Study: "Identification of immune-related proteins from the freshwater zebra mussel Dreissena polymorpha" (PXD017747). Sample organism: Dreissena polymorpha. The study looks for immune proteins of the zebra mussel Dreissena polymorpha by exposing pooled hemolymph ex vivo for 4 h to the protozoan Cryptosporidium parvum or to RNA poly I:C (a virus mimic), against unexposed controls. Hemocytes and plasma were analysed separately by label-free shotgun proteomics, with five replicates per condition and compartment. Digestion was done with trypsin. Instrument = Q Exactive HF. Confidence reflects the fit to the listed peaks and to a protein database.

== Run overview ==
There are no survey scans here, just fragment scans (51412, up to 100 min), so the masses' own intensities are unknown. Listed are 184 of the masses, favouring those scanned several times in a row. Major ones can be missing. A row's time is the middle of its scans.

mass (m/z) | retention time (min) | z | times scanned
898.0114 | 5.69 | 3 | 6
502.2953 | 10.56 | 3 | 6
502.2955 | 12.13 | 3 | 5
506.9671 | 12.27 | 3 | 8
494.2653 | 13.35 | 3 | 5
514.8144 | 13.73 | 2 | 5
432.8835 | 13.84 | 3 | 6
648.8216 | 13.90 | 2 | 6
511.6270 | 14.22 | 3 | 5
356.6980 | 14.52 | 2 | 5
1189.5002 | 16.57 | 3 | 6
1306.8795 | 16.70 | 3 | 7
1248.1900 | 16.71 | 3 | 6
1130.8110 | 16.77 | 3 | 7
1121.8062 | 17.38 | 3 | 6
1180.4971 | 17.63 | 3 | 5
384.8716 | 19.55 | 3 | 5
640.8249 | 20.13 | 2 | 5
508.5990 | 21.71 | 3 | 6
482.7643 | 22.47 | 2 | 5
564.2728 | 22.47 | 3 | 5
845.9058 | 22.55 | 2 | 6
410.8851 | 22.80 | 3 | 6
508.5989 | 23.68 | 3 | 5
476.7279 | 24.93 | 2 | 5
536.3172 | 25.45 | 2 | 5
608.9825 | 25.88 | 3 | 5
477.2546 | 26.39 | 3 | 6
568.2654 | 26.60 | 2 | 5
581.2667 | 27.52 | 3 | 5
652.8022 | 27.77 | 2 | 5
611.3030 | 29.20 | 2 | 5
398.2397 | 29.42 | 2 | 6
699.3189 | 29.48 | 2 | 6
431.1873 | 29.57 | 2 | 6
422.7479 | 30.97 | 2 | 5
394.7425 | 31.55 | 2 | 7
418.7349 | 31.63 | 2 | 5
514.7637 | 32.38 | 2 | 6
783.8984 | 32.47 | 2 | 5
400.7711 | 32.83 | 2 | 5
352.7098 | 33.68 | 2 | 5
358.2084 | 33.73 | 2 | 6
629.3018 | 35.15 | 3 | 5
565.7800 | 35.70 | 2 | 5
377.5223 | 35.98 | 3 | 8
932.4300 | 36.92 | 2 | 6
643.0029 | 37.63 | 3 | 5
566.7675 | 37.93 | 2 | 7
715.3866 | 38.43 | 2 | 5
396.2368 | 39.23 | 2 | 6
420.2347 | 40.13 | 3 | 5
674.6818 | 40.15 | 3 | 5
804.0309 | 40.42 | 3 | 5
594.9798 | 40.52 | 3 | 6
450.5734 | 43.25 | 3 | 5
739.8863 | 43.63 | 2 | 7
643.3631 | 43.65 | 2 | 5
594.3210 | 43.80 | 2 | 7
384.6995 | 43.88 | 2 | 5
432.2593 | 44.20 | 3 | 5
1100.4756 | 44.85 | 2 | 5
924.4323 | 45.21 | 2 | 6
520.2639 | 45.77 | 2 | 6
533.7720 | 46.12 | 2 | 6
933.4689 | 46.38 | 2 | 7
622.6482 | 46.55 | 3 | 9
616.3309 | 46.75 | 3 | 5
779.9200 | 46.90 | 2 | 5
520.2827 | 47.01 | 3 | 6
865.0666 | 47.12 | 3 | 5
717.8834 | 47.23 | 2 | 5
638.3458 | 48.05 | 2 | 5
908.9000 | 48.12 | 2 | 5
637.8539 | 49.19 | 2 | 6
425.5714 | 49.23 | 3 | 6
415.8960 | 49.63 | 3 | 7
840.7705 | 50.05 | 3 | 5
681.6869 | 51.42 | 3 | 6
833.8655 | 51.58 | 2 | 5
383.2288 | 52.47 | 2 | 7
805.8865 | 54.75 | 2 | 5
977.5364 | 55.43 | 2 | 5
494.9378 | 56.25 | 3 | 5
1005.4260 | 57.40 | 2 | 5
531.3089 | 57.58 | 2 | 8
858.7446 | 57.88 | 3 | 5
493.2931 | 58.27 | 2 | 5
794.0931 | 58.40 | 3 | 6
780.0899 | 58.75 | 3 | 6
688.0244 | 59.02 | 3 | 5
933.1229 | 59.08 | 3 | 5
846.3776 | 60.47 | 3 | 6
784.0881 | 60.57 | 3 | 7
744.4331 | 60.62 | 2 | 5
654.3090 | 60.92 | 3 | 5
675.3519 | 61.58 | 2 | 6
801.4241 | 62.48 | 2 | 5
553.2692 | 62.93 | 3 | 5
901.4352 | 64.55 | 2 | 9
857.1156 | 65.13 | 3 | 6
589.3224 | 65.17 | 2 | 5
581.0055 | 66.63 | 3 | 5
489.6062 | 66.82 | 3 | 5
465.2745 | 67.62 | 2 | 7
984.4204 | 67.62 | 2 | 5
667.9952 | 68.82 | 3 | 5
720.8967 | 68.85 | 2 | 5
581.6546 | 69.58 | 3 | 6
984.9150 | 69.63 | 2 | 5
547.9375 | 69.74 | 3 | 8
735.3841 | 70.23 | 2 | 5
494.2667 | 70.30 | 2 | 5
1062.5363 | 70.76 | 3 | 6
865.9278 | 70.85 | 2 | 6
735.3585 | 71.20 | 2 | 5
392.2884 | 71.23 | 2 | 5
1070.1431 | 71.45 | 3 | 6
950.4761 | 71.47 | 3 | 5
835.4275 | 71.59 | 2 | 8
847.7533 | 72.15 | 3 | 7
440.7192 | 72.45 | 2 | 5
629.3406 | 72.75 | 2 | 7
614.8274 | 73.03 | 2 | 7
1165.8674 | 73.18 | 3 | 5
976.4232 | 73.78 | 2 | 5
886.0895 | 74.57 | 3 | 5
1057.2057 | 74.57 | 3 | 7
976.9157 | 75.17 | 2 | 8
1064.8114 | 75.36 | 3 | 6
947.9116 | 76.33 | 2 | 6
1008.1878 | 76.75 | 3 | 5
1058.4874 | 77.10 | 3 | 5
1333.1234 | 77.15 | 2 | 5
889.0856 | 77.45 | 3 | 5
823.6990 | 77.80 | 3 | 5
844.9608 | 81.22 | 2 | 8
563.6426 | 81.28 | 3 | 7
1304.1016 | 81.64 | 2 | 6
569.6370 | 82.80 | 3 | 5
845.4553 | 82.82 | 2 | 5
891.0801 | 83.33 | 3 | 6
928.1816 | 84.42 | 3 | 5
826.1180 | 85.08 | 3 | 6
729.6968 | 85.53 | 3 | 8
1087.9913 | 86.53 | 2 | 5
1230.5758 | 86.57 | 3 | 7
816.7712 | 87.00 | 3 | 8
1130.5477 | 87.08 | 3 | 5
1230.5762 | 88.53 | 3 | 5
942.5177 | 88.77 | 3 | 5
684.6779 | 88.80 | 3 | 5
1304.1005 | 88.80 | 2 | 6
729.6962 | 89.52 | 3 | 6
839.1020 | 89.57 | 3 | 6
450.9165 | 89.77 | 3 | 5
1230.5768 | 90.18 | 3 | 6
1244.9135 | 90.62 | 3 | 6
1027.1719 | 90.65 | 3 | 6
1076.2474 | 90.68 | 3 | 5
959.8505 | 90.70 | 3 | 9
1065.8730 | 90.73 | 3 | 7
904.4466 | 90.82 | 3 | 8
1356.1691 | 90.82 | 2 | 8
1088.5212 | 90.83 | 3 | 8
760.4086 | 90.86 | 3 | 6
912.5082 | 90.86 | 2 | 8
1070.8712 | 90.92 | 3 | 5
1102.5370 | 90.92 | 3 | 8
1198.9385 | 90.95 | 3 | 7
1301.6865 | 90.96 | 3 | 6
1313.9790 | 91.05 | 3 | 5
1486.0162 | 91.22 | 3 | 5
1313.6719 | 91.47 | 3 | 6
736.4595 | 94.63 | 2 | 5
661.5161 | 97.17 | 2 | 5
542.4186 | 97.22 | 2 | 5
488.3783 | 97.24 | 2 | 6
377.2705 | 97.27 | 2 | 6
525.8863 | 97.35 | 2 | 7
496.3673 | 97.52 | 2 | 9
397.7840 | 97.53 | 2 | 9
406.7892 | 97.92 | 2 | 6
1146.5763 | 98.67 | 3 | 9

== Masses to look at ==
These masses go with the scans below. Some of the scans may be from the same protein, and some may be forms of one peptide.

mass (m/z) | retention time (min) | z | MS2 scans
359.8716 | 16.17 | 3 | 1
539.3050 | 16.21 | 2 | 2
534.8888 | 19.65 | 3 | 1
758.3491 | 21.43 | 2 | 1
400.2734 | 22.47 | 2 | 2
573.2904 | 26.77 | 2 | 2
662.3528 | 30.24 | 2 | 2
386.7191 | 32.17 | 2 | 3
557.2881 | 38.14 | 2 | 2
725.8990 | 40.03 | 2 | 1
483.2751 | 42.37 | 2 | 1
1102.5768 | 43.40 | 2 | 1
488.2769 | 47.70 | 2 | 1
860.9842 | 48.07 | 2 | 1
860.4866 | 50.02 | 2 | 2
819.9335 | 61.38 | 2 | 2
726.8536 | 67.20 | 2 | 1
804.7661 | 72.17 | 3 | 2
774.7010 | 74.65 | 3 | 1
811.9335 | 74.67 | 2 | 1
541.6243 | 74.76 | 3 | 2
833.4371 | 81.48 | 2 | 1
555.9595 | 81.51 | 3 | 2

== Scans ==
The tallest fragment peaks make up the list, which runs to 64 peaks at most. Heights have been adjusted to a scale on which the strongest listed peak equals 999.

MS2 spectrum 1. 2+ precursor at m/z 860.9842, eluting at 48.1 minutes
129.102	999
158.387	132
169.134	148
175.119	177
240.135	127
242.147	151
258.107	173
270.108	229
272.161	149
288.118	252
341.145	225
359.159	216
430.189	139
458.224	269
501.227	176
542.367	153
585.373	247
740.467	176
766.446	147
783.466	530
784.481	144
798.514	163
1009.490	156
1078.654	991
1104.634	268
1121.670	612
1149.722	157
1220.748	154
Peak assignments: none
Best hit: no confident match

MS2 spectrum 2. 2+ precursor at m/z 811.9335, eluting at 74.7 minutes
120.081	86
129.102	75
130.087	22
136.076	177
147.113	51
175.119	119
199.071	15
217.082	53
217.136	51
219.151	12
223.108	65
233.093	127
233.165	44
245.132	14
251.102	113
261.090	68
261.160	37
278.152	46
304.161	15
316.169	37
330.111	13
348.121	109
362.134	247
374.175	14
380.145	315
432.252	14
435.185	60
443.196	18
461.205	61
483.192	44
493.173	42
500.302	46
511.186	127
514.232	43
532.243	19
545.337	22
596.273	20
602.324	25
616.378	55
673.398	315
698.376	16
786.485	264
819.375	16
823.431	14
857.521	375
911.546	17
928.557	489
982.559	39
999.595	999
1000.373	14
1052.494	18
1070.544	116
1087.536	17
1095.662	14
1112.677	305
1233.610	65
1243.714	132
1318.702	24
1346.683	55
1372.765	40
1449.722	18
Peak assignments: {"y1": 175.119, "y2": 304.161, "y3": 432.252, "y4": 545.337, "y5": 616.378, "y6": 673.398, "y7": 786.485, "y8": 857.521, "y9": 928.557, "y10": 999.595, "y10²⁺": 500.302, "y11": 1112.677, "y12": 1243.714, "y13": 1372.765, "b2": 251.102, "b3": 380.145, "b4": 511.186, "y10-NH3": 982.559, "y11-NH3": 1095.662, "b2-H2O": 233.093, "b3-H2O": 362.134, "b4-H2O": 493.173, "b8-H2O": 819.375, "a2": 223.108, "a4": 483.192, "int SE-H2O": 199.071, "int SE": 217.082, "int MI-CO": 217.136, "int MI": 245.132, "int EM": 261.090, "int MIA": 316.169, "int SEM-H2O": 330.111, "int SEM": 348.121, "int EMI": 374.175, "int SEMI": 461.205, "imm(Y)": 136.076}
Best hit: YSEMIAAALGALKER
ID confidence: secure
Source protein: H15 domain-containing protein (DPMN_003384, A0A9D4RUR2)

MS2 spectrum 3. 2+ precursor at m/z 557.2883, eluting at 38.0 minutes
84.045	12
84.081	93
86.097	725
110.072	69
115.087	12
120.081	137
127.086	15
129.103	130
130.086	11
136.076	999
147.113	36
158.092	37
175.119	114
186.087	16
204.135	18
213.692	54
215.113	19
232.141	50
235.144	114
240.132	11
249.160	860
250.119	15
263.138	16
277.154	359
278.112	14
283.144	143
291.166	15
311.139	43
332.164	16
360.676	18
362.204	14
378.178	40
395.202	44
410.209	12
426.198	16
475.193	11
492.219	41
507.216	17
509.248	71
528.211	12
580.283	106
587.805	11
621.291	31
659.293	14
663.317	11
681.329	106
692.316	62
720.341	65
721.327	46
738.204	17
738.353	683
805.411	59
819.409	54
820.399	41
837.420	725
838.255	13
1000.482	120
Peak assignments: {"y1": 175.119, "y2": 232.141, "y3": 395.202, "y4": 509.248, "y5": 580.283, "y6": 681.329, "y7": 738.353, "y8": 837.420, "y9": 1000.482, "b2": 277.154, "y1-NH3": 158.092, "y2-NH3": 215.113, "y3-NH3": 378.178, "y4-NH3": 492.219, "y6-H2O": 663.317, "y6-H2O²⁺": 332.164, "y7-H2O": 720.341, "y7-NH3": 721.327, "y7-H2O²⁺": 360.676, "y8-H2O": 819.409, "y8-NH3": 820.399, "y8-H2O²⁺": 410.209, "a2": 249.160, "int AN": 186.087, "int YV-CO": 235.144, "int NY-CO": 250.119, "int YV": 263.138, "int NY": 278.112, "imm(L/I)": 86.097, "imm(Y)": 136.076}
Best hit: IYVGTANYGR
ID confidence: secure
Source protein: SUEL-type lectin domain-containing protein (DPMN_111319, A0A9D4QNP7)

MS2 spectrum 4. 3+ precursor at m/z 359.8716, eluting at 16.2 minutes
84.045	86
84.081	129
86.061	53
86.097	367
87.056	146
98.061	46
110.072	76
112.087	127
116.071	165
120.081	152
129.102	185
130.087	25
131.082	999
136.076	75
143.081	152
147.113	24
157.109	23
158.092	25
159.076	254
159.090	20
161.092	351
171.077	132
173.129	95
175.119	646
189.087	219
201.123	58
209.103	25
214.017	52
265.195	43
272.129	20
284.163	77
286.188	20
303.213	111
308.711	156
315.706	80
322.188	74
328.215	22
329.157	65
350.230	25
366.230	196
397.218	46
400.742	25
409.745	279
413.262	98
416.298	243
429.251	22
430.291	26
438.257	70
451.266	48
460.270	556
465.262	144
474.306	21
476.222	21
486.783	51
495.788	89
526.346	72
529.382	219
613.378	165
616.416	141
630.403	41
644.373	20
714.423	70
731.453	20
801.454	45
Peak assignments: {"y1": 175.119, "y3": 430.291, "y5": 630.403, "y5²⁺": 315.706, "y6": 731.453, "y6²⁺": 366.230, "y7²⁺": 409.745, "y8²⁺": 460.270, "y9²⁺": 495.788, "b2": 159.076, "y1-H2O": 157.109, "y1-NH3": 158.092, "y3-NH3": 413.262, "y4-NH3": 526.346, "y5-NH3": 613.378, "y6-NH3": 714.423, "y7-NH3": 801.454, "y7-H2O²⁺": 400.742, "y8-H2O²⁺": 451.266, "y9-H2O²⁺": 486.783, "a2": 131.082, "int TS-CO": 161.092, "int TS-H2O": 171.077, "int SI-CO": 173.129, "int TS": 189.087, "int SI": 201.123, "imm(L/I)": 86.097, "imm(R-NH3)": 112.087}
Best hit: SATSTSIVRR
ID confidence: secure
Source protein: SUEL-type lectin domain-containing protein (DPMN_111319, A0A9D4QNP7)

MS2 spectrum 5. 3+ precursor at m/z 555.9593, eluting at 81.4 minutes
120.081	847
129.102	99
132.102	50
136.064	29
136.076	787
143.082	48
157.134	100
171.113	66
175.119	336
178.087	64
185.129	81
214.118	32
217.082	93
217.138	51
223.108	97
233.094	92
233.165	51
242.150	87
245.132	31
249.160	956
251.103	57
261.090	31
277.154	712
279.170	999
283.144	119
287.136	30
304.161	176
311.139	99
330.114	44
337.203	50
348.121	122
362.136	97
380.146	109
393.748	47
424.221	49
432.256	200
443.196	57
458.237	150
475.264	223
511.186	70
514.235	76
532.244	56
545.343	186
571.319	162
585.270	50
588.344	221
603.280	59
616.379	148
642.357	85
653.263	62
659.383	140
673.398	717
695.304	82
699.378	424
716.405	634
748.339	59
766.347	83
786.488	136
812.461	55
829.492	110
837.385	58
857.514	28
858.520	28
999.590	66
Relative to scan 2, the neutral mass is about 43.00 Da heavier. The peaks in common include scan 2's b2, b3, b4, y1 and y2. Moved by the same mass: scan 2's y3 to 475.264, y4 to 588.344, y5 to 659.383, y6 to 716.405, y7 to 829.492.
Peak assignments: {"y1": 175.119, "y2": 304.161, "y3": 475.264, "y4": 588.344, "y5": 659.383, "y6": 716.405, "y7": 829.492, "b2": 251.103, "b3": 380.146, "b4": 511.186, "b6": 695.304, "b7": 766.347, "b8": 837.385, "y2-NH3": 287.136, "y3-NH3": 458.237, "y4-NH3": 571.319, "y5-NH3": 642.357, "y6-NH3": 699.378, "y7-NH3": 812.461, "b2-H2O": 233.094, "b3-H2O": 362.136, "b7-H2O": 748.339, "a2": 223.108, "int AAA": 214.118, "int ALG": 242.150, "int SEM-H2O": 330.114, "int SEM": 348.121, "imm(Y)": 136.076}
Best hit: YSEMIAAALGALK[Carbamyl]ER
ID confidence: probable
Source protein: H15 domain-containing protein (DPMN_003384, A0A9D4RUR2)

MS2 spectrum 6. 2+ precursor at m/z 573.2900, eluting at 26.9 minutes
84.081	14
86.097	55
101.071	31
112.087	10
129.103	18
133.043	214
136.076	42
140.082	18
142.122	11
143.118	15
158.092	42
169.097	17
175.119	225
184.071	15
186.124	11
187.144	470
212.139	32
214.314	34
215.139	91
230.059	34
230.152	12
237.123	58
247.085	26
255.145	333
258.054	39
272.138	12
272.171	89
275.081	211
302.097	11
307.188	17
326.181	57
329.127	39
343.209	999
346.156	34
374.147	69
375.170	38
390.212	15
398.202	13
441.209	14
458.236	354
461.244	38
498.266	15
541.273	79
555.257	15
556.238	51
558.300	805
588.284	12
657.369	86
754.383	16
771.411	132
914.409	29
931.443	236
Peak assignments: {"y1": 175.119, "y3": 390.212, "y4": 461.244, "y5": 558.300, "y6": 657.369, "y7": 771.411, "y8": 931.443, "b2": 215.139, "b3": 375.170, "b5": 588.284, "y1-NH3": 158.092, "y2-NH3": 272.138, "y5-NH3": 541.273, "y7-NH3": 754.383, "y8-NH3": 914.409, "a2": 187.144, "int PA": 169.097, "int C[Carbamidomethyl]N-CO": 247.085, "int C[Carbamidomethyl]N": 275.081, "int C[Carbamidomethyl]NV": 374.147, "imm(L/I)": 86.097, "imm(R-NH3)": 112.087, "imm(C(cam))": 133.043}
Best hit: TLC[Carbamidomethyl]NVPATNR
ID confidence: secure
Source protein: SUEL-type lectin domain-containing protein (DPMN_111319, A0A9D4QNP7)

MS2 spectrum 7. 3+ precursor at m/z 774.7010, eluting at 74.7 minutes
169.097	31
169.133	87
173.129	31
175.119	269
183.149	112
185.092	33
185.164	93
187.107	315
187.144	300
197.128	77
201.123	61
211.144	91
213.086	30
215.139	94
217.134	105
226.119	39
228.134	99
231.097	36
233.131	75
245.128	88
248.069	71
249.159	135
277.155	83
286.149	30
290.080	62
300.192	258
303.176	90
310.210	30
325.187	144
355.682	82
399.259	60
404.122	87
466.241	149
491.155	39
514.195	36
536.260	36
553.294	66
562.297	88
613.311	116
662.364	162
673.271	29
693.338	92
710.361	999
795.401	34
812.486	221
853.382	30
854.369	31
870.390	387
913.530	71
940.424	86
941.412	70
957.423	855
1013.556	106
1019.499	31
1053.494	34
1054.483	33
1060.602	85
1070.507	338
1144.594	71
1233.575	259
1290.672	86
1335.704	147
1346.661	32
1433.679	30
Peak assignments: {"y1": 175.119, "y2": 303.176, "y3": 466.241, "y4": 613.311, "y5": 710.361, "y5²⁺": 355.682, "y6": 870.390, "y7": 957.423, "y8": 1070.507, "y9": 1233.575, "y10": 1346.661, "y11": 1433.679, "b2": 187.107, "b3": 300.192, "b4": 399.259, "y2-NH3": 286.149, "y5-NH3": 693.338, "b2-H2O": 169.097, "int SL-CO": 173.129, "int SL": 201.123, "int PF-CO": 217.134, "int PF": 245.128, "int SC[Carbamidomethyl]": 248.069, "int LY-CO": 249.159, "int LY": 277.155, "int C[Carbamidomethyl]E": 290.080, "int C[Carbamidomethyl]EN": 404.122, "int C[Carbamidomethyl]ENS": 491.155}
Best hit: SVIVC[Carbamidomethyl]ENSSLYLSC[Carbamidomethyl]PFYQR
ID confidence: secure
Source protein: SUEL-type lectin domain-containing protein (DPMN_111319, A0A9D4QNP7)

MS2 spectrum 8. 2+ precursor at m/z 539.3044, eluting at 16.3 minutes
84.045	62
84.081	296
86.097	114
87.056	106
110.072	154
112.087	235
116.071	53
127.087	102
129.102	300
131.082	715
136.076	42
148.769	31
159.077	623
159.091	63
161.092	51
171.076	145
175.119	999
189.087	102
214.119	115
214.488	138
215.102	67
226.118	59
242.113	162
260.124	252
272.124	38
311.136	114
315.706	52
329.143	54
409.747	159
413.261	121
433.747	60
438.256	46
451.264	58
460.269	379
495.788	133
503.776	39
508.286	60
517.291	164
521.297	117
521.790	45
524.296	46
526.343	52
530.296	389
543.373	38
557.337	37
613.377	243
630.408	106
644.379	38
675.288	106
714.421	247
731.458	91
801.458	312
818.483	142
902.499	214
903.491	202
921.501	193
The same neutral mass as scan 4, at another charge and at about the same time. The peaks in common include that scan's b2, y1, y5, y5²⁺, y6, y7²⁺, y8²⁺ and y9²⁺.
Peak assignments: {"y1": 175.119, "y4": 543.373, "y5": 630.408, "y5²⁺": 315.706, "y6": 731.458, "y7": 818.483, "y7²⁺": 409.747, "y8²⁺": 460.269, "y9²⁺": 495.788, "b2": 159.077, "b3": 260.124, "b9": 903.491, "y3-NH3": 413.261, "y4-NH3": 526.343, "y5-NH3": 613.377, "y6-NH3": 714.421, "y7-NH3": 801.458, "y8-NH3": 902.499, "y8-H2O²⁺": 451.264, "b3-H2O": 242.113, "b4-H2O": 329.143, "a2": 131.082, "parent-H2O²⁺": 530.296, "int TS-CO": 161.092, "int TS-H2O": 171.076, "int TS": 189.087, "imm(L/I)": 86.097, "imm(R-NH3)": 112.087}
Best hit: SATSTSIVRR
ID confidence: secure
Source protein: SUEL-type lectin domain-containing protein (DPMN_111319, A0A9D4QNP7)

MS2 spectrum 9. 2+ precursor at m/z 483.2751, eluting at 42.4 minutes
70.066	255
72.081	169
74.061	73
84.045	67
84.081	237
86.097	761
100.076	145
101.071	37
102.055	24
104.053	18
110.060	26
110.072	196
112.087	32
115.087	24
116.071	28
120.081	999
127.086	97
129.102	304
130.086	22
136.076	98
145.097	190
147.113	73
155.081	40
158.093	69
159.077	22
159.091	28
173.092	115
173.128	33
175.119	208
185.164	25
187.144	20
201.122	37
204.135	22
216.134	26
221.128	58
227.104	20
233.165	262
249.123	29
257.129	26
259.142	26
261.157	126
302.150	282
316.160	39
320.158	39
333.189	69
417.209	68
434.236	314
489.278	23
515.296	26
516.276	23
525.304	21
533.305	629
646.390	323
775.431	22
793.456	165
Peak assignments: {"y1": 175.119, "y3": 333.189, "y4": 434.236, "y5": 533.305, "y6": 646.390, "y7": 793.456, "b2": 173.092, "b3": 320.158, "y1-NH3": 158.093, "y2-NH3": 259.142, "y3-NH3": 316.160, "y4-NH3": 417.209, "y5-H2O": 515.296, "y5-NH3": 516.276, "b2-H2O": 155.081, "b3-H2O": 302.150, "a2": 145.097, "int TG": 159.077, "int VT-CO": 173.128, "int VT": 201.122, "int TF-CO": 221.128, "int TF": 249.123, "imm(V)": 72.081, "imm(T)": 74.061, "imm(L/I)": 86.097, "imm(R-NH3)": 112.087, "imm(F)": 120.081}
Best hit: ATFIVTGTR
ID confidence: secure
Source protein: UspA domain-containing protein (DPMN_122414, A0A9D4GNI9)

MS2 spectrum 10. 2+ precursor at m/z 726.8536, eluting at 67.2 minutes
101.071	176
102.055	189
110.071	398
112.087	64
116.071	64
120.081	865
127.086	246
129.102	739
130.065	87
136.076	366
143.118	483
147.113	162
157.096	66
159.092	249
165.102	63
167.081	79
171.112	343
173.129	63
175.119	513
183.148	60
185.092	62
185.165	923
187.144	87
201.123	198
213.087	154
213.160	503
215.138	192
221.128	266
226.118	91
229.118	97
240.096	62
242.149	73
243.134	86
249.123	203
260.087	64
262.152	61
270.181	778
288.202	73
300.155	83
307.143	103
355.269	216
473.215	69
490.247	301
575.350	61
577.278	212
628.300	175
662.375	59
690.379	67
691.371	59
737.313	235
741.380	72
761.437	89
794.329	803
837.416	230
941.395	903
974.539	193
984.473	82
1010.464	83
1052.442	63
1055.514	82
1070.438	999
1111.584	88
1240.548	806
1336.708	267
Peak assignments: {"y1": 175.119, "y2": 262.152, "y4": 490.247, "y5": 577.278, "y6": 737.313, "y7": 794.329, "y8": 941.395, "y9": 1070.438, "y11": 1240.548, "b2": 213.160, "b3": 270.181, "y4-NH3": 473.215, "y9-H2O": 1052.442, "a2": 185.165, "int VG-CO": 129.102, "int GI-CO": 143.118, "int VG": 157.096, "int SP-H2O": 167.081, "int GI": 171.112, "int SP": 185.092, "int IE-CO": 215.138, "int IE": 243.134, "int GIE": 300.155, "imm(E)": 102.055, "imm(R-NH3)": 112.087, "imm(F)": 120.081}
Best hit: LVGIEFGC[Carbamidomethyl]SPMSR
ID confidence: secure
Source protein: Uncharacterized protein (DPMN_186528, A0A9D4DNF8)

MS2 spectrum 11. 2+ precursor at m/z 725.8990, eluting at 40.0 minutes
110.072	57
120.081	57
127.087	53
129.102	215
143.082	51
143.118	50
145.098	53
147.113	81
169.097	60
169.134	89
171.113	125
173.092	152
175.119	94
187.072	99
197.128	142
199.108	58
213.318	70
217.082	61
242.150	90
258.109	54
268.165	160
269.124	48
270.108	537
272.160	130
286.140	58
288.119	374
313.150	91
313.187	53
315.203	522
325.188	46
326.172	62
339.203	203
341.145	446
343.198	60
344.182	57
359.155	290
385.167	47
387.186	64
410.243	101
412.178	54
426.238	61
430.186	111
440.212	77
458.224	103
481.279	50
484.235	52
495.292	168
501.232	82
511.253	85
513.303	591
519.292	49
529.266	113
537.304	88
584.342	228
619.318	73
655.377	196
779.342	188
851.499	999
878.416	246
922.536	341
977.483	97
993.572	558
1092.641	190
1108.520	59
Peak assignments: {"y1": 147.113, "y3": 315.203, "y5": 513.303, "y6": 584.342, "y7": 655.377, "y9": 851.499, "y10": 922.536, "y11": 993.572, "y12": 1092.641, "b2": 187.072, "b3": 288.119, "b4": 359.155, "b5": 458.224, "b6": 529.266, "y1-H2O": 129.102, "y5-H2O": 495.292, "b3-H2O": 270.108, "b4-H2O": 341.145, "b5-H2O": 440.212, "b6-H2O": 511.253, "int AA": 143.082, "int AV-CO": 143.118, "int TA-CO": 145.098, "int AP": 169.097, "int PV-CO": 169.134, "int AV": 171.113, "int TA": 173.092, "int PV": 197.128, "int PT": 199.108, "int DT": 217.082, "int AVA": 242.150, "int APV": 268.165, "int TAV": 272.160, "int AVAA": 313.187, "int VAAP": 339.203, "int TAVA": 343.198, "int DTAV": 387.186, "int PVAAPT": 537.304}
Best hit: ADTAVAAPVAAPTPAK
ID confidence: secure
Source protein: H15 domain-containing protein (DPMN_003384, A0A9D4RUR2)

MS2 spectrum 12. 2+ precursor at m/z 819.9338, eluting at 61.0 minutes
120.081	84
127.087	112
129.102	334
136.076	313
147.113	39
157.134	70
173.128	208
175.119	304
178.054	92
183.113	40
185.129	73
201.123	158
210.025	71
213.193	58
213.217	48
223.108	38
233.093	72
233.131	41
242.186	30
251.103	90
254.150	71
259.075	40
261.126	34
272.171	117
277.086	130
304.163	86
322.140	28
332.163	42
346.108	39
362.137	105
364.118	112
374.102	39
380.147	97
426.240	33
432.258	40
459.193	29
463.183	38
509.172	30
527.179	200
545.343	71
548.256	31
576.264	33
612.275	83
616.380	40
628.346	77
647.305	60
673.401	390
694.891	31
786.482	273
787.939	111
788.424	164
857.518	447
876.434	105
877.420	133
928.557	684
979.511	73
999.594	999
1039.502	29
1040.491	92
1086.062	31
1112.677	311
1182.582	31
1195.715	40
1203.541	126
Against scan 2, the neutral mass is about 16.00 Da heavier. Recurring here: that scan's y4, y5, y6, y7, y8, y9, y10 and y11. Shifted by that mass: scan 2's b4 to 527.179.
Peak assignments: {"y1": 175.119, "y2": 304.163, "y3": 432.258, "y4": 545.343, "y5": 616.380, "y6": 673.401, "y7": 786.482, "y8": 857.518, "y9": 928.557, "y10": 999.594, "y11": 1112.677, "y13²⁺": 694.891, "b2": 251.103, "b3": 380.147, "b4": 527.179, "y12-CH4SO": 1195.715, "b2-H2O": 233.093, "b3-H2O": 362.137, "b4-CH4SO": 463.183, "b4-H2O": 509.172, "b5-CH4SO": 576.264, "b6-CH4SO": 647.305, "a2": 223.108, "int IA-CO": 157.134, "int IA": 185.129, "int M[Oxidation]I-CO": 233.131, "int LK": 242.186, "int EM[Oxidation]-H2O": 259.075, "int M[Oxidation]I": 261.126, "int EM[Oxidation]": 277.086, "int M[Oxidation]IA": 332.163, "int SEM[Oxidation]-H2O": 346.108, "int SEM[Oxidation]": 364.118, "imm(Y)": 136.076}
Best hit: YSEM[Oxidation]IAAALGALKER
ID confidence: secure
Source protein: H15 domain-containing protein (DPMN_003384, A0A9D4RUR2)

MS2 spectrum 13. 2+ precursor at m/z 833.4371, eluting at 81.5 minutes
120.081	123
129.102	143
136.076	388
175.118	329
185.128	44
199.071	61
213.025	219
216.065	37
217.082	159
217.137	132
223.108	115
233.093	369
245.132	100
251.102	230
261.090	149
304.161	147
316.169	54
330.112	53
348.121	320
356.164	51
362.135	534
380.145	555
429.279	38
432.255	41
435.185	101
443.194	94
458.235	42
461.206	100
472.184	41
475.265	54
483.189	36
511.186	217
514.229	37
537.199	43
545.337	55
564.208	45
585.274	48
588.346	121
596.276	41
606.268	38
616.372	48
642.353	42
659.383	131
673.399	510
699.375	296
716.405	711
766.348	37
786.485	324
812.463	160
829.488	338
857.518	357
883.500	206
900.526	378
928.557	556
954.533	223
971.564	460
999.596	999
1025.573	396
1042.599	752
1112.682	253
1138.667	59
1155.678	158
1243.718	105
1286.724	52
The same neutral mass as scan 5, in a different charge state and at about the same time. Recurring here: that scan's b7, y1, y2, y3, y4, y5, y6 and y7.
Peak assignments: {"y1": 175.118, "y2": 304.161, "y3": 475.265, "y4": 588.346, "y5": 659.383, "y6": 716.405, "y7": 829.488, "y8": 900.526, "y9": 971.564, "y10": 1042.599, "y11": 1155.678, "y12": 1286.724, "b2": 251.102, "b3": 380.145, "b4": 511.186, "b7": 766.348, "y3-NH3": 458.235, "y5-NH3": 642.353, "y6-NH3": 699.375, "y7-NH3": 812.463, "y8-NH3": 883.500, "y9-NH3": 954.533, "y10-NH3": 1025.573, "y11-NH3": 1138.667, "b2-H2O": 233.093, "b3-H2O": 362.135, "a2": 223.108, "a4": 483.189, "int IA": 185.128, "int SE-H2O": 199.071, "int SE": 217.082, "int MI-CO": 217.137, "int MI": 245.132, "int EM": 261.090, "int MIA": 316.169, "int SEM-H2O": 330.112, "int SEM": 348.121, "int SEMI": 461.206, "imm(Y)": 136.076}
Best hit: YSEMIAAALGALK[Carbamyl]ER
ID confidence: probable
Source protein: H15 domain-containing protein (DPMN_003384, A0A9D4RUR2)

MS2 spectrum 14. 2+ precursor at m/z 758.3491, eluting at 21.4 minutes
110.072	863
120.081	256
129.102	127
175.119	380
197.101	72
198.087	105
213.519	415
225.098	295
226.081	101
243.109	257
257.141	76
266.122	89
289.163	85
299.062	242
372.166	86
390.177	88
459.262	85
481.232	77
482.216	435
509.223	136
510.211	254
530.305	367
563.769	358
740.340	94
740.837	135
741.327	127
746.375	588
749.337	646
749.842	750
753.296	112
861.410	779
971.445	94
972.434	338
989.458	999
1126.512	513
Peak assignments: {"y1": 175.119, "y2": 289.163, "y4": 459.262, "y5": 530.305, "y7": 746.375, "y8": 861.410, "y9": 989.458, "y10": 1126.512, "y10²⁺": 563.769, "b2": 243.109, "b3": 390.177, "y9-H2O": 971.445, "y9-NH3": 972.434, "b2-H2O": 225.098, "b2-NH3": 226.081, "b3-H2O": 372.166, "b4-H2O": 509.223, "b4-NH3": 510.211, "b6-NH3": 753.296, "parent-H2O²⁺": 749.337, "parent-NH3²⁺": 749.842, "int HQ": 266.122, "imm(H)": 110.072, "imm(F)": 120.081}
Best hit: QNFHQDSEAGINR
ID confidence: secure
Source protein: Ferritin (DPMN_005114, A0A9D4RTK9)

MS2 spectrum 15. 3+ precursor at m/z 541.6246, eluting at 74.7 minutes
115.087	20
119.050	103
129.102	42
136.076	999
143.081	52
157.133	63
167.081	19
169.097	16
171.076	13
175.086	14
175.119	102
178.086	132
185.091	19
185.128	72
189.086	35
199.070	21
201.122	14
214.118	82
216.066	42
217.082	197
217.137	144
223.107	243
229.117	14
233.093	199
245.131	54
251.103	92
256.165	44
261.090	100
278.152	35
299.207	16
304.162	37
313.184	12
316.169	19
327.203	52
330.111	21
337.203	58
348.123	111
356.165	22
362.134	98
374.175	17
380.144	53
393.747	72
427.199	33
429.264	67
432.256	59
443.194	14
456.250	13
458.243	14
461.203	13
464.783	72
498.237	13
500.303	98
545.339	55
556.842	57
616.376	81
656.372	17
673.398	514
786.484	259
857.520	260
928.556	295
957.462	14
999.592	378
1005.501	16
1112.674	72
Same neutral mass as scan 2, at another charge and at about the same time. Recurring here: that scan's y5, y6, y7, y8, y9, y10, y10²⁺ and y11.
Peak assignments: {"y1": 175.119, "y2": 304.162, "y3": 432.256, "y4": 545.339, "y5": 616.376, "y6": 673.398, "y6²⁺": 337.203, "y7": 786.484, "y7²⁺": 393.747, "y8": 857.520, "y8²⁺": 429.264, "y9": 928.556, "y9²⁺": 464.783, "y10": 999.592, "y10²⁺": 500.303, "y11": 1112.674, "y11²⁺": 556.842, "b2": 251.103, "b3": 380.144, "y6-NH3": 656.372, "b2-H2O": 233.093, "b3-H2O": 362.134, "a2": 223.107, "int AA-CO": 115.087, "int AA": 143.081, "int IA-CO": 157.133, "int IA": 185.128, "int SE-CO": 189.086, "int SE-H2O": 199.070, "int AAA": 214.118, "int SE": 217.082, "int MI-CO": 217.137, "int MI": 245.131, "int IAA": 256.165, "int EM": 261.090, "int AALG": 313.184, "int MIA": 316.169, "int IAAA": 327.203, "int SEM-H2O": 330.111, "int SEM": 348.123, "int EMI-H2O": 356.165, "int EMI": 374.175, "int SEMI": 461.203, "imm(Y)": 136.076}
Best hit: YSEMIAAALGALKER
ID confidence: secure
Source protein: H15 domain-containing protein (DPMN_003384, A0A9D4RUR2)

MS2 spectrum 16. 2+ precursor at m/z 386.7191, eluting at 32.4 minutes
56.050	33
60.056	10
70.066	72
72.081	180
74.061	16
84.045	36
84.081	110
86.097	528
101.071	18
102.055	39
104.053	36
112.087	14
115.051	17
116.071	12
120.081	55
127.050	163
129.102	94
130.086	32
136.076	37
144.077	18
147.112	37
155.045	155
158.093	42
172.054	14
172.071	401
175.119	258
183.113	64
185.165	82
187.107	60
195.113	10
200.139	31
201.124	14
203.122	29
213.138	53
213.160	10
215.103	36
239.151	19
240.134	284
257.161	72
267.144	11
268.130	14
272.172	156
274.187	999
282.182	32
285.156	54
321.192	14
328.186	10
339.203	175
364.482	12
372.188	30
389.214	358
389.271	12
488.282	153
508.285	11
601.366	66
Peak assignments: {"y1": 147.112, "y3": 389.214, "y4": 488.282, "y5": 601.366, "b2": 172.071, "b3": 285.156, "y1-H2O": 129.102, "y1-NH3": 130.086, "y3-NH3": 372.188, "b2-NH3": 155.045, "b3-H2O": 267.144, "b3-NH3": 268.130, "a2": 144.077, "a3": 257.161, "imm(V)": 72.081, "imm(Q-NH3)": 84.045, "imm(K-NH3)": 84.081, "imm(L/I)": 86.097, "imm(Q)": 101.071}
Best hit: GNIVQNK
ID confidence: uncertain
Source protein: Protein kinase domain-containing protein (DPMN_094504, A0A9D4R206), if the peptide is right

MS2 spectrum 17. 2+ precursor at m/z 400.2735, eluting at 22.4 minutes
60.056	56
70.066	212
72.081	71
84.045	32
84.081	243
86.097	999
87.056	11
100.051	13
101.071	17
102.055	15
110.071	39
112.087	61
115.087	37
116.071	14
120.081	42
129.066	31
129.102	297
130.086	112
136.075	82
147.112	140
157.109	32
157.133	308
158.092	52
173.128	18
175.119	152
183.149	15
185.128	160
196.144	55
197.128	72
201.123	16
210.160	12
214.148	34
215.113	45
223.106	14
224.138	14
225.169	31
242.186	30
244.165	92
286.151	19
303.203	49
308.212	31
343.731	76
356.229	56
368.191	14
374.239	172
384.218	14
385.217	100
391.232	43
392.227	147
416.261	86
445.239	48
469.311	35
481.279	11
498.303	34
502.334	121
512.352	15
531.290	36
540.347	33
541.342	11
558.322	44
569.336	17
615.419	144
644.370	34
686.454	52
Peak assignments: {"y1": 147.112, "y3": 303.203, "y4": 374.239, "y5": 502.334, "y6": 615.419, "y6²⁺": 308.212, "y7": 686.454, "y7²⁺": 343.731, "b2": 185.128, "y1-H2O": 129.102, "y1-NH3": 130.086, "y4-H2O": 356.229, "a2": 157.133, "int AG-CO": 101.071, "int AG": 129.066, "int LK": 242.186, "imm(V)": 72.081, "imm(K-NH3)": 84.081, "imm(L/I)": 86.097}
Best hit: LALKAGVK
ID confidence: probable
Source protein: H15 domain-containing protein (DPMN_003384, A0A9D4RUR2)

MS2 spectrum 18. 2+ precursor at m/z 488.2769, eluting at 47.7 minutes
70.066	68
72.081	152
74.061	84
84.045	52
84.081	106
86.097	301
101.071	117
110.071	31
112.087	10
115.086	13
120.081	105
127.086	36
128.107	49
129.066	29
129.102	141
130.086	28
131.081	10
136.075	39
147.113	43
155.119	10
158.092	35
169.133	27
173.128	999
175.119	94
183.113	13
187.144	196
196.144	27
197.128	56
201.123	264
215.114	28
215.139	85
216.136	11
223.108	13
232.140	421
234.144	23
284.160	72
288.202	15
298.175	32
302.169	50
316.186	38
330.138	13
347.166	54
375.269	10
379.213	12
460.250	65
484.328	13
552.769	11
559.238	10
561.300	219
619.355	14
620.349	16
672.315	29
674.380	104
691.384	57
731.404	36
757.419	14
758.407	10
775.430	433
Peak assignments: {"y1": 175.119, "y2": 232.140, "y3": 347.166, "y4": 460.250, "y5": 561.300, "y6": 674.380, "y7": 775.430, "b2": 201.123, "b3": 302.169, "y1-NH3": 158.092, "y2-NH3": 215.114, "y3-NH3": 330.138, "y7-H2O": 757.419, "y7-NH3": 758.407, "y7-H2O²⁺": 379.213, "b2-H2O": 183.113, "b3-H2O": 284.160, "a1": 74.061, "a2": 173.128, "int TL-CO": 187.144, "int TL-H2O": 197.128, "int TL": 215.139, "int TLT-H2O": 298.175, "int TLT": 316.186, "imm(V)": 72.081, "imm(L/I)": 86.097, "imm(R-NH3)": 112.087}
Best hit: TVTLTLDGR
ID confidence: secure
Source protein: Uncharacterized protein (DPMN_186528, A0A9D4DNF8)

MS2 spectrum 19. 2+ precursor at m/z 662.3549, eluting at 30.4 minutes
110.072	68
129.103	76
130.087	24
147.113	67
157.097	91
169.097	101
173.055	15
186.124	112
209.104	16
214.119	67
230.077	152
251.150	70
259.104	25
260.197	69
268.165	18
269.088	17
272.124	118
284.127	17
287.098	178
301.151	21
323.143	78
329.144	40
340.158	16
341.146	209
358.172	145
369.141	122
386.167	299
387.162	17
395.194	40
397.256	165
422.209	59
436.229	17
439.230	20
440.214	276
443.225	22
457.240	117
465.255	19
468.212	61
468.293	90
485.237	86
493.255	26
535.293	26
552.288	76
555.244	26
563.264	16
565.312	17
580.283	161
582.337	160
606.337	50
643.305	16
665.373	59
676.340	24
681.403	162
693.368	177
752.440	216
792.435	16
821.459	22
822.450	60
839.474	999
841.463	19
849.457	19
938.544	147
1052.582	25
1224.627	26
Peak assignments: {"y1": 147.113, "y2": 260.197, "y3": 397.256, "y4": 468.293, "y5": 582.337, "y6": 681.403, "y7": 752.440, "y8": 839.474, "y9": 938.544, "y10": 1052.582, "y12": 1224.627, "b2": 157.097, "b3": 272.124, "b4": 386.167, "b5": 485.237, "b7": 643.305, "y1-NH3": 130.087, "y5-NH3": 565.312, "y8-H2O": 821.459, "y8-NH3": 822.450, "b4-NH3": 369.141, "b5-NH3": 468.212, "b6-NH3": 555.244, "a2": 129.103, "a4": 358.172, "a5": 457.240, "int GD": 173.055, "int NV-CO": 186.124, "int AH": 209.104, "int NV": 214.119, "int DN": 230.077, "int HL": 251.150, "int GDN": 287.098, "int NVS": 301.151, "int DNV": 329.144, "int NAHL": 436.229, "imm(H)": 110.072}
Best hit: VGDNVSAVNAHLK
ID confidence: secure
Source protein: H15 domain-containing protein (DPMN_003384, A0A9D4RUR2)

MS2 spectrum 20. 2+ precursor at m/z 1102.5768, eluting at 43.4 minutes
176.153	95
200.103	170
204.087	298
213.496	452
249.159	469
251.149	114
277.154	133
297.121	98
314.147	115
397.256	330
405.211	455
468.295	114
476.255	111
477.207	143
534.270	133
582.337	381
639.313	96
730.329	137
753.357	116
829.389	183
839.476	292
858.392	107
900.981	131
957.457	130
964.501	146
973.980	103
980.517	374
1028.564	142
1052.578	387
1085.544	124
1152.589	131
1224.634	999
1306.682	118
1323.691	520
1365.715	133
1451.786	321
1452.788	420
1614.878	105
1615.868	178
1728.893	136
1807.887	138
Compared with scan 19, this peptide measures about 880.44 Da heavier. The peaks in common include scan 19's y3, y4, y5, y8, y10 and y12. Shifted by that mass: scan 19's b3 to 1152.589 (b10 here).
Peak assignments: {"y3": 397.256, "y4": 468.295, "y5": 582.337, "y8": 839.476, "y10": 1052.578, "y12": 1224.634, "y13": 1323.691, "y14": 1451.786, "y15": 1614.878, "y16": 1728.893, "y18²⁺": 964.501, "b2": 277.154, "b3": 405.211, "b4": 476.255, "b6": 753.357, "b8": 980.517, "b10": 1152.589, "b17": 1807.887, "y13-NH3": 1306.682, "a2": 249.159, "int QA": 200.103, "int HL": 251.149, "int QAN": 314.147, "int QANY": 477.207, "y14 13C": 1452.788, "y15 13C": 1615.868}
Best hit: YIQANYKVGDNVSAVNAHLK
ID confidence: secure
Source protein: H15 domain-containing protein (DPMN_003384, A0A9D4RUR2)

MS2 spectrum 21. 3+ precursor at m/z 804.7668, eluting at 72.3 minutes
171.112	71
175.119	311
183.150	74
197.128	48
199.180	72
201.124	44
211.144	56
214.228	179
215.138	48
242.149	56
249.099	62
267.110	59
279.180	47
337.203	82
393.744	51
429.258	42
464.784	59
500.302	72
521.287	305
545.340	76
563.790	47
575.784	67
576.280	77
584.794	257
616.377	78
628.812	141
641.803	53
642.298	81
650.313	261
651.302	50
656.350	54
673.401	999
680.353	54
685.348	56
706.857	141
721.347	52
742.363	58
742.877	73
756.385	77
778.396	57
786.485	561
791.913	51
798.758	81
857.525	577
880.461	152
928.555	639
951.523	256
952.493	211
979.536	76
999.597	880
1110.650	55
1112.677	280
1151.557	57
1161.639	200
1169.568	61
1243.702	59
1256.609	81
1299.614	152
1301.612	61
Compared with scan 2, this peptide measures about 789.43 Da heavier. Shared peaks include that scan's y6, y7, y8, y9, y10, y10²⁺, y11 and y12. Moved by the same mass: scan 2's b3 to 1169.568 (b10 here).
Peak assignments: {"y1": 175.119, "y4": 545.340, "y5": 616.377, "y6": 673.401, "y6²⁺": 337.203, "y7": 786.485, "y7²⁺": 393.744, "y8": 857.525, "y8²⁺": 429.258, "y9": 928.555, "y9²⁺": 464.784, "y10": 999.597, "y10²⁺": 500.302, "y11": 1112.677, "y12": 1243.702, "b5": 521.287, "b10": 1169.568, "b13²⁺": 742.877, "b14²⁺": 778.396, "b3-H2O": 279.180, "b10-H2O": 1151.557, "b10-H2O²⁺": 576.280, "b11-H2O²⁺": 641.803, "b11-NH3²⁺": 642.298, "parent-H2O³⁺": 798.758, "int LG": 171.112, "int ALG": 242.149}
Best hit: KPASHPKYSE[Carboxy]MIAAALGALKER
ID confidence: favoured
Source protein: H15 domain-containing protein (DPMN_003384, A0A9D4RUR2), if the peptide is right

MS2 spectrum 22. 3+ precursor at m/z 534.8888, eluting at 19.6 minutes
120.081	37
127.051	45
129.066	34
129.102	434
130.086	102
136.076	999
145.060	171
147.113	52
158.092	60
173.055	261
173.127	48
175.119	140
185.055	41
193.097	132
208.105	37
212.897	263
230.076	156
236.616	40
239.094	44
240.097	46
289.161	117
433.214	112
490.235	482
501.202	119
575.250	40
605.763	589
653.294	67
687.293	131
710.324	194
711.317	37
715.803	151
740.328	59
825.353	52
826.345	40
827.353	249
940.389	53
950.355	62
Peak assignments: {"y1": 175.119, "y3": 289.161, "y5": 433.214, "y6": 490.235, "y7": 653.294, "y8": 710.324, "y9": 825.353, "y13²⁺": 605.763, "y14²⁺": 687.293, "y15²⁺": 715.803, "b2": 173.055, "b3": 230.076, "b10": 950.355, "y1-NH3": 158.092, "y5-H2O²⁺": 208.105, "y6-H2O²⁺": 236.616, "a2": 145.060, "imm(Y)": 136.076}
Best hit: DGGYGGRDDGYGGSGGR
ID confidence: secure
Source protein: Uncharacterized protein (DPMN_181086, A0A9D4DD59)

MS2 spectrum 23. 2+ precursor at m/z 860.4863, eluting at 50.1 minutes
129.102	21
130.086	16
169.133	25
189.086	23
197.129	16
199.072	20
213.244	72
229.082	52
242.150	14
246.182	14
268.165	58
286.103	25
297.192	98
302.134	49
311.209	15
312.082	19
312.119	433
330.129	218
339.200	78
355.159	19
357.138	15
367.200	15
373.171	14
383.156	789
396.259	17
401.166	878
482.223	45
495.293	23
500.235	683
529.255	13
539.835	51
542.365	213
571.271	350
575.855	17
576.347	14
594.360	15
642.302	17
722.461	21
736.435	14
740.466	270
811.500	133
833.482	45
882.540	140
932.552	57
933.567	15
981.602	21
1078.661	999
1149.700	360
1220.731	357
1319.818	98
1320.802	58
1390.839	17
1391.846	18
Peak assignments: {"y2": 246.182, "y5": 542.365, "y7": 740.466, "y8": 811.500, "y9": 882.540, "y10": 981.602, "y11": 1078.661, "y11²⁺": 539.835, "y12": 1149.700, "y13": 1220.731, "y15": 1390.839, "b2": 229.082, "b3": 330.129, "b4": 401.166, "b5": 500.235, "b6": 571.271, "b7": 642.302, "y1-H2O": 129.102, "y1-NH3": 130.086, "y7-H2O": 722.461, "b3-H2O": 312.119, "b4-H2O": 383.156, "b5-H2O": 482.223, "a3": 302.134, "a4": 373.171, "int PV-CO": 169.133, "int PV": 197.129, "int AVA": 242.150, "int APV": 268.165, "int PAK": 297.192, "int VAAP": 339.200, "int APTP": 367.200, "int PAKV": 396.259, "int PTPAK": 495.293, "int PTPAKV": 594.360, "y15 13C": 1391.846}
Best hit: [Acetyl]-ADTAVAAPVAAPTPAKVK
ID confidence: secure
Source protein: H15 domain-containing protein (DPMN_003384, A0A9D4RUR2)

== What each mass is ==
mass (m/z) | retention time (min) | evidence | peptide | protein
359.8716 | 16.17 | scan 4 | SATSTSIVRR | SUEL-type lectin domain-containing protein (A0A9D4QNP7)
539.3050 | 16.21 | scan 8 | SATSTSIVRR | SUEL-type lectin domain-containing protein (A0A9D4QNP7)
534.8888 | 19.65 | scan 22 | DGGYGGRDDGYGGSGGR | Uncharacterized protein (A0A9D4DD59)
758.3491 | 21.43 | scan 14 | QNFHQDSEAGINR | Ferritin (A0A9D4RTK9)
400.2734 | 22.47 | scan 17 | LALKAGVK | H15 domain-containing protein (A0A9D4RUR2)
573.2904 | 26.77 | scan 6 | TLC[Carbamidomethyl]NVPATNR | SUEL-type lectin domain-containing protein (A0A9D4QNP7)
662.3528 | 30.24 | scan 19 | VGDNVSAVNAHLK | H15 domain-containing protein (A0A9D4RUR2)
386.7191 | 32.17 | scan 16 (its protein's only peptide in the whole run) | GNIVQNK (uncertain) | Protein kinase domain-containing protein (A0A9D4R206), if the peptide is right (rests on one peptide)
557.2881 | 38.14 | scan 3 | IYVGTANYGR | SUEL-type lectin domain-containing protein (A0A9D4QNP7)
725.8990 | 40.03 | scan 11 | ADTAVAAPVAAPTPAK | H15 domain-containing protein (A0A9D4RUR2)
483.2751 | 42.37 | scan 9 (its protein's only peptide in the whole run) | ATFIVTGTR | UspA domain-containing protein (A0A9D4GNI9) (rests on one peptide)
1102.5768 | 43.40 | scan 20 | YIQANYKVGDNVSAVNAHLK | H15 domain-containing protein (A0A9D4RUR2)
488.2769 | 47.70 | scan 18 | TVTLTLDGR | Uncharacterized protein (A0A9D4DNF8)
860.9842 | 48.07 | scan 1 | unlabelled | -
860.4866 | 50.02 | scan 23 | [Acetyl]-ADTAVAAPVAAPTPAKVK | H15 domain-containing protein (A0A9D4RUR2)
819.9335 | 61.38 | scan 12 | YSEM[Oxidation]IAAALGALKER | H15 domain-containing protein (A0A9D4RUR2)
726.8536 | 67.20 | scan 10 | LVGIEFGC[Carbamidomethyl]SPMSR | Uncharacterized protein (A0A9D4DNF8)
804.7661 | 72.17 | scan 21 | KPASHPKYSE[Carboxy]MIAAALGALKER (uncertain) | H15 domain-containing protein (A0A9D4RUR2), if the peptide is right
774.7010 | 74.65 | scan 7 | SVIVC[Carbamidomethyl]ENSSLYLSC[Carbamidomethyl]PFYQR | SUEL-type lectin domain-containing protein (A0A9D4QNP7)
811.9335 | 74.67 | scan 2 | YSEMIAAALGALKER | H15 domain-containing protein (A0A9D4RUR2)
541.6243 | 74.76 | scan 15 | YSEMIAAALGALKER | H15 domain-containing protein (A0A9D4RUR2)
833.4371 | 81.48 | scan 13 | YSEMIAAALGALK[Carbamyl]ER | H15 domain-containing protein (A0A9D4RUR2)
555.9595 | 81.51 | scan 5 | YSEMIAAALGALK[Carbamyl]ER | H15 domain-containing protein (A0A9D4RUR2)

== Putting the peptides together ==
- Scans 2, 5, 11, 12, 13, 15, 17, 19, 20 and 23: 6 peptides of H15 domain-containing protein (DPMN_003384, A0A9D4RUR2). These scans cover residues 2-19, 33-47 and 58-85 of its 199 residues. Scan 21 may belong here too.
- Scans 3, 4, 6, 7 and 8: 4 peptides of SUEL-type lectin domain-containing protein (DPMN_111319, A0A9D4QNP7). These scans cover residues 22-50, 71-80 and 86-95 of its 115 residues.
- Scans 10 and 18: 2 peptides of Uncharacterized protein (DPMN_186528, A0A9D4DNF8). These scans cover residues 350-358 and 423-435 of its 1010 residues.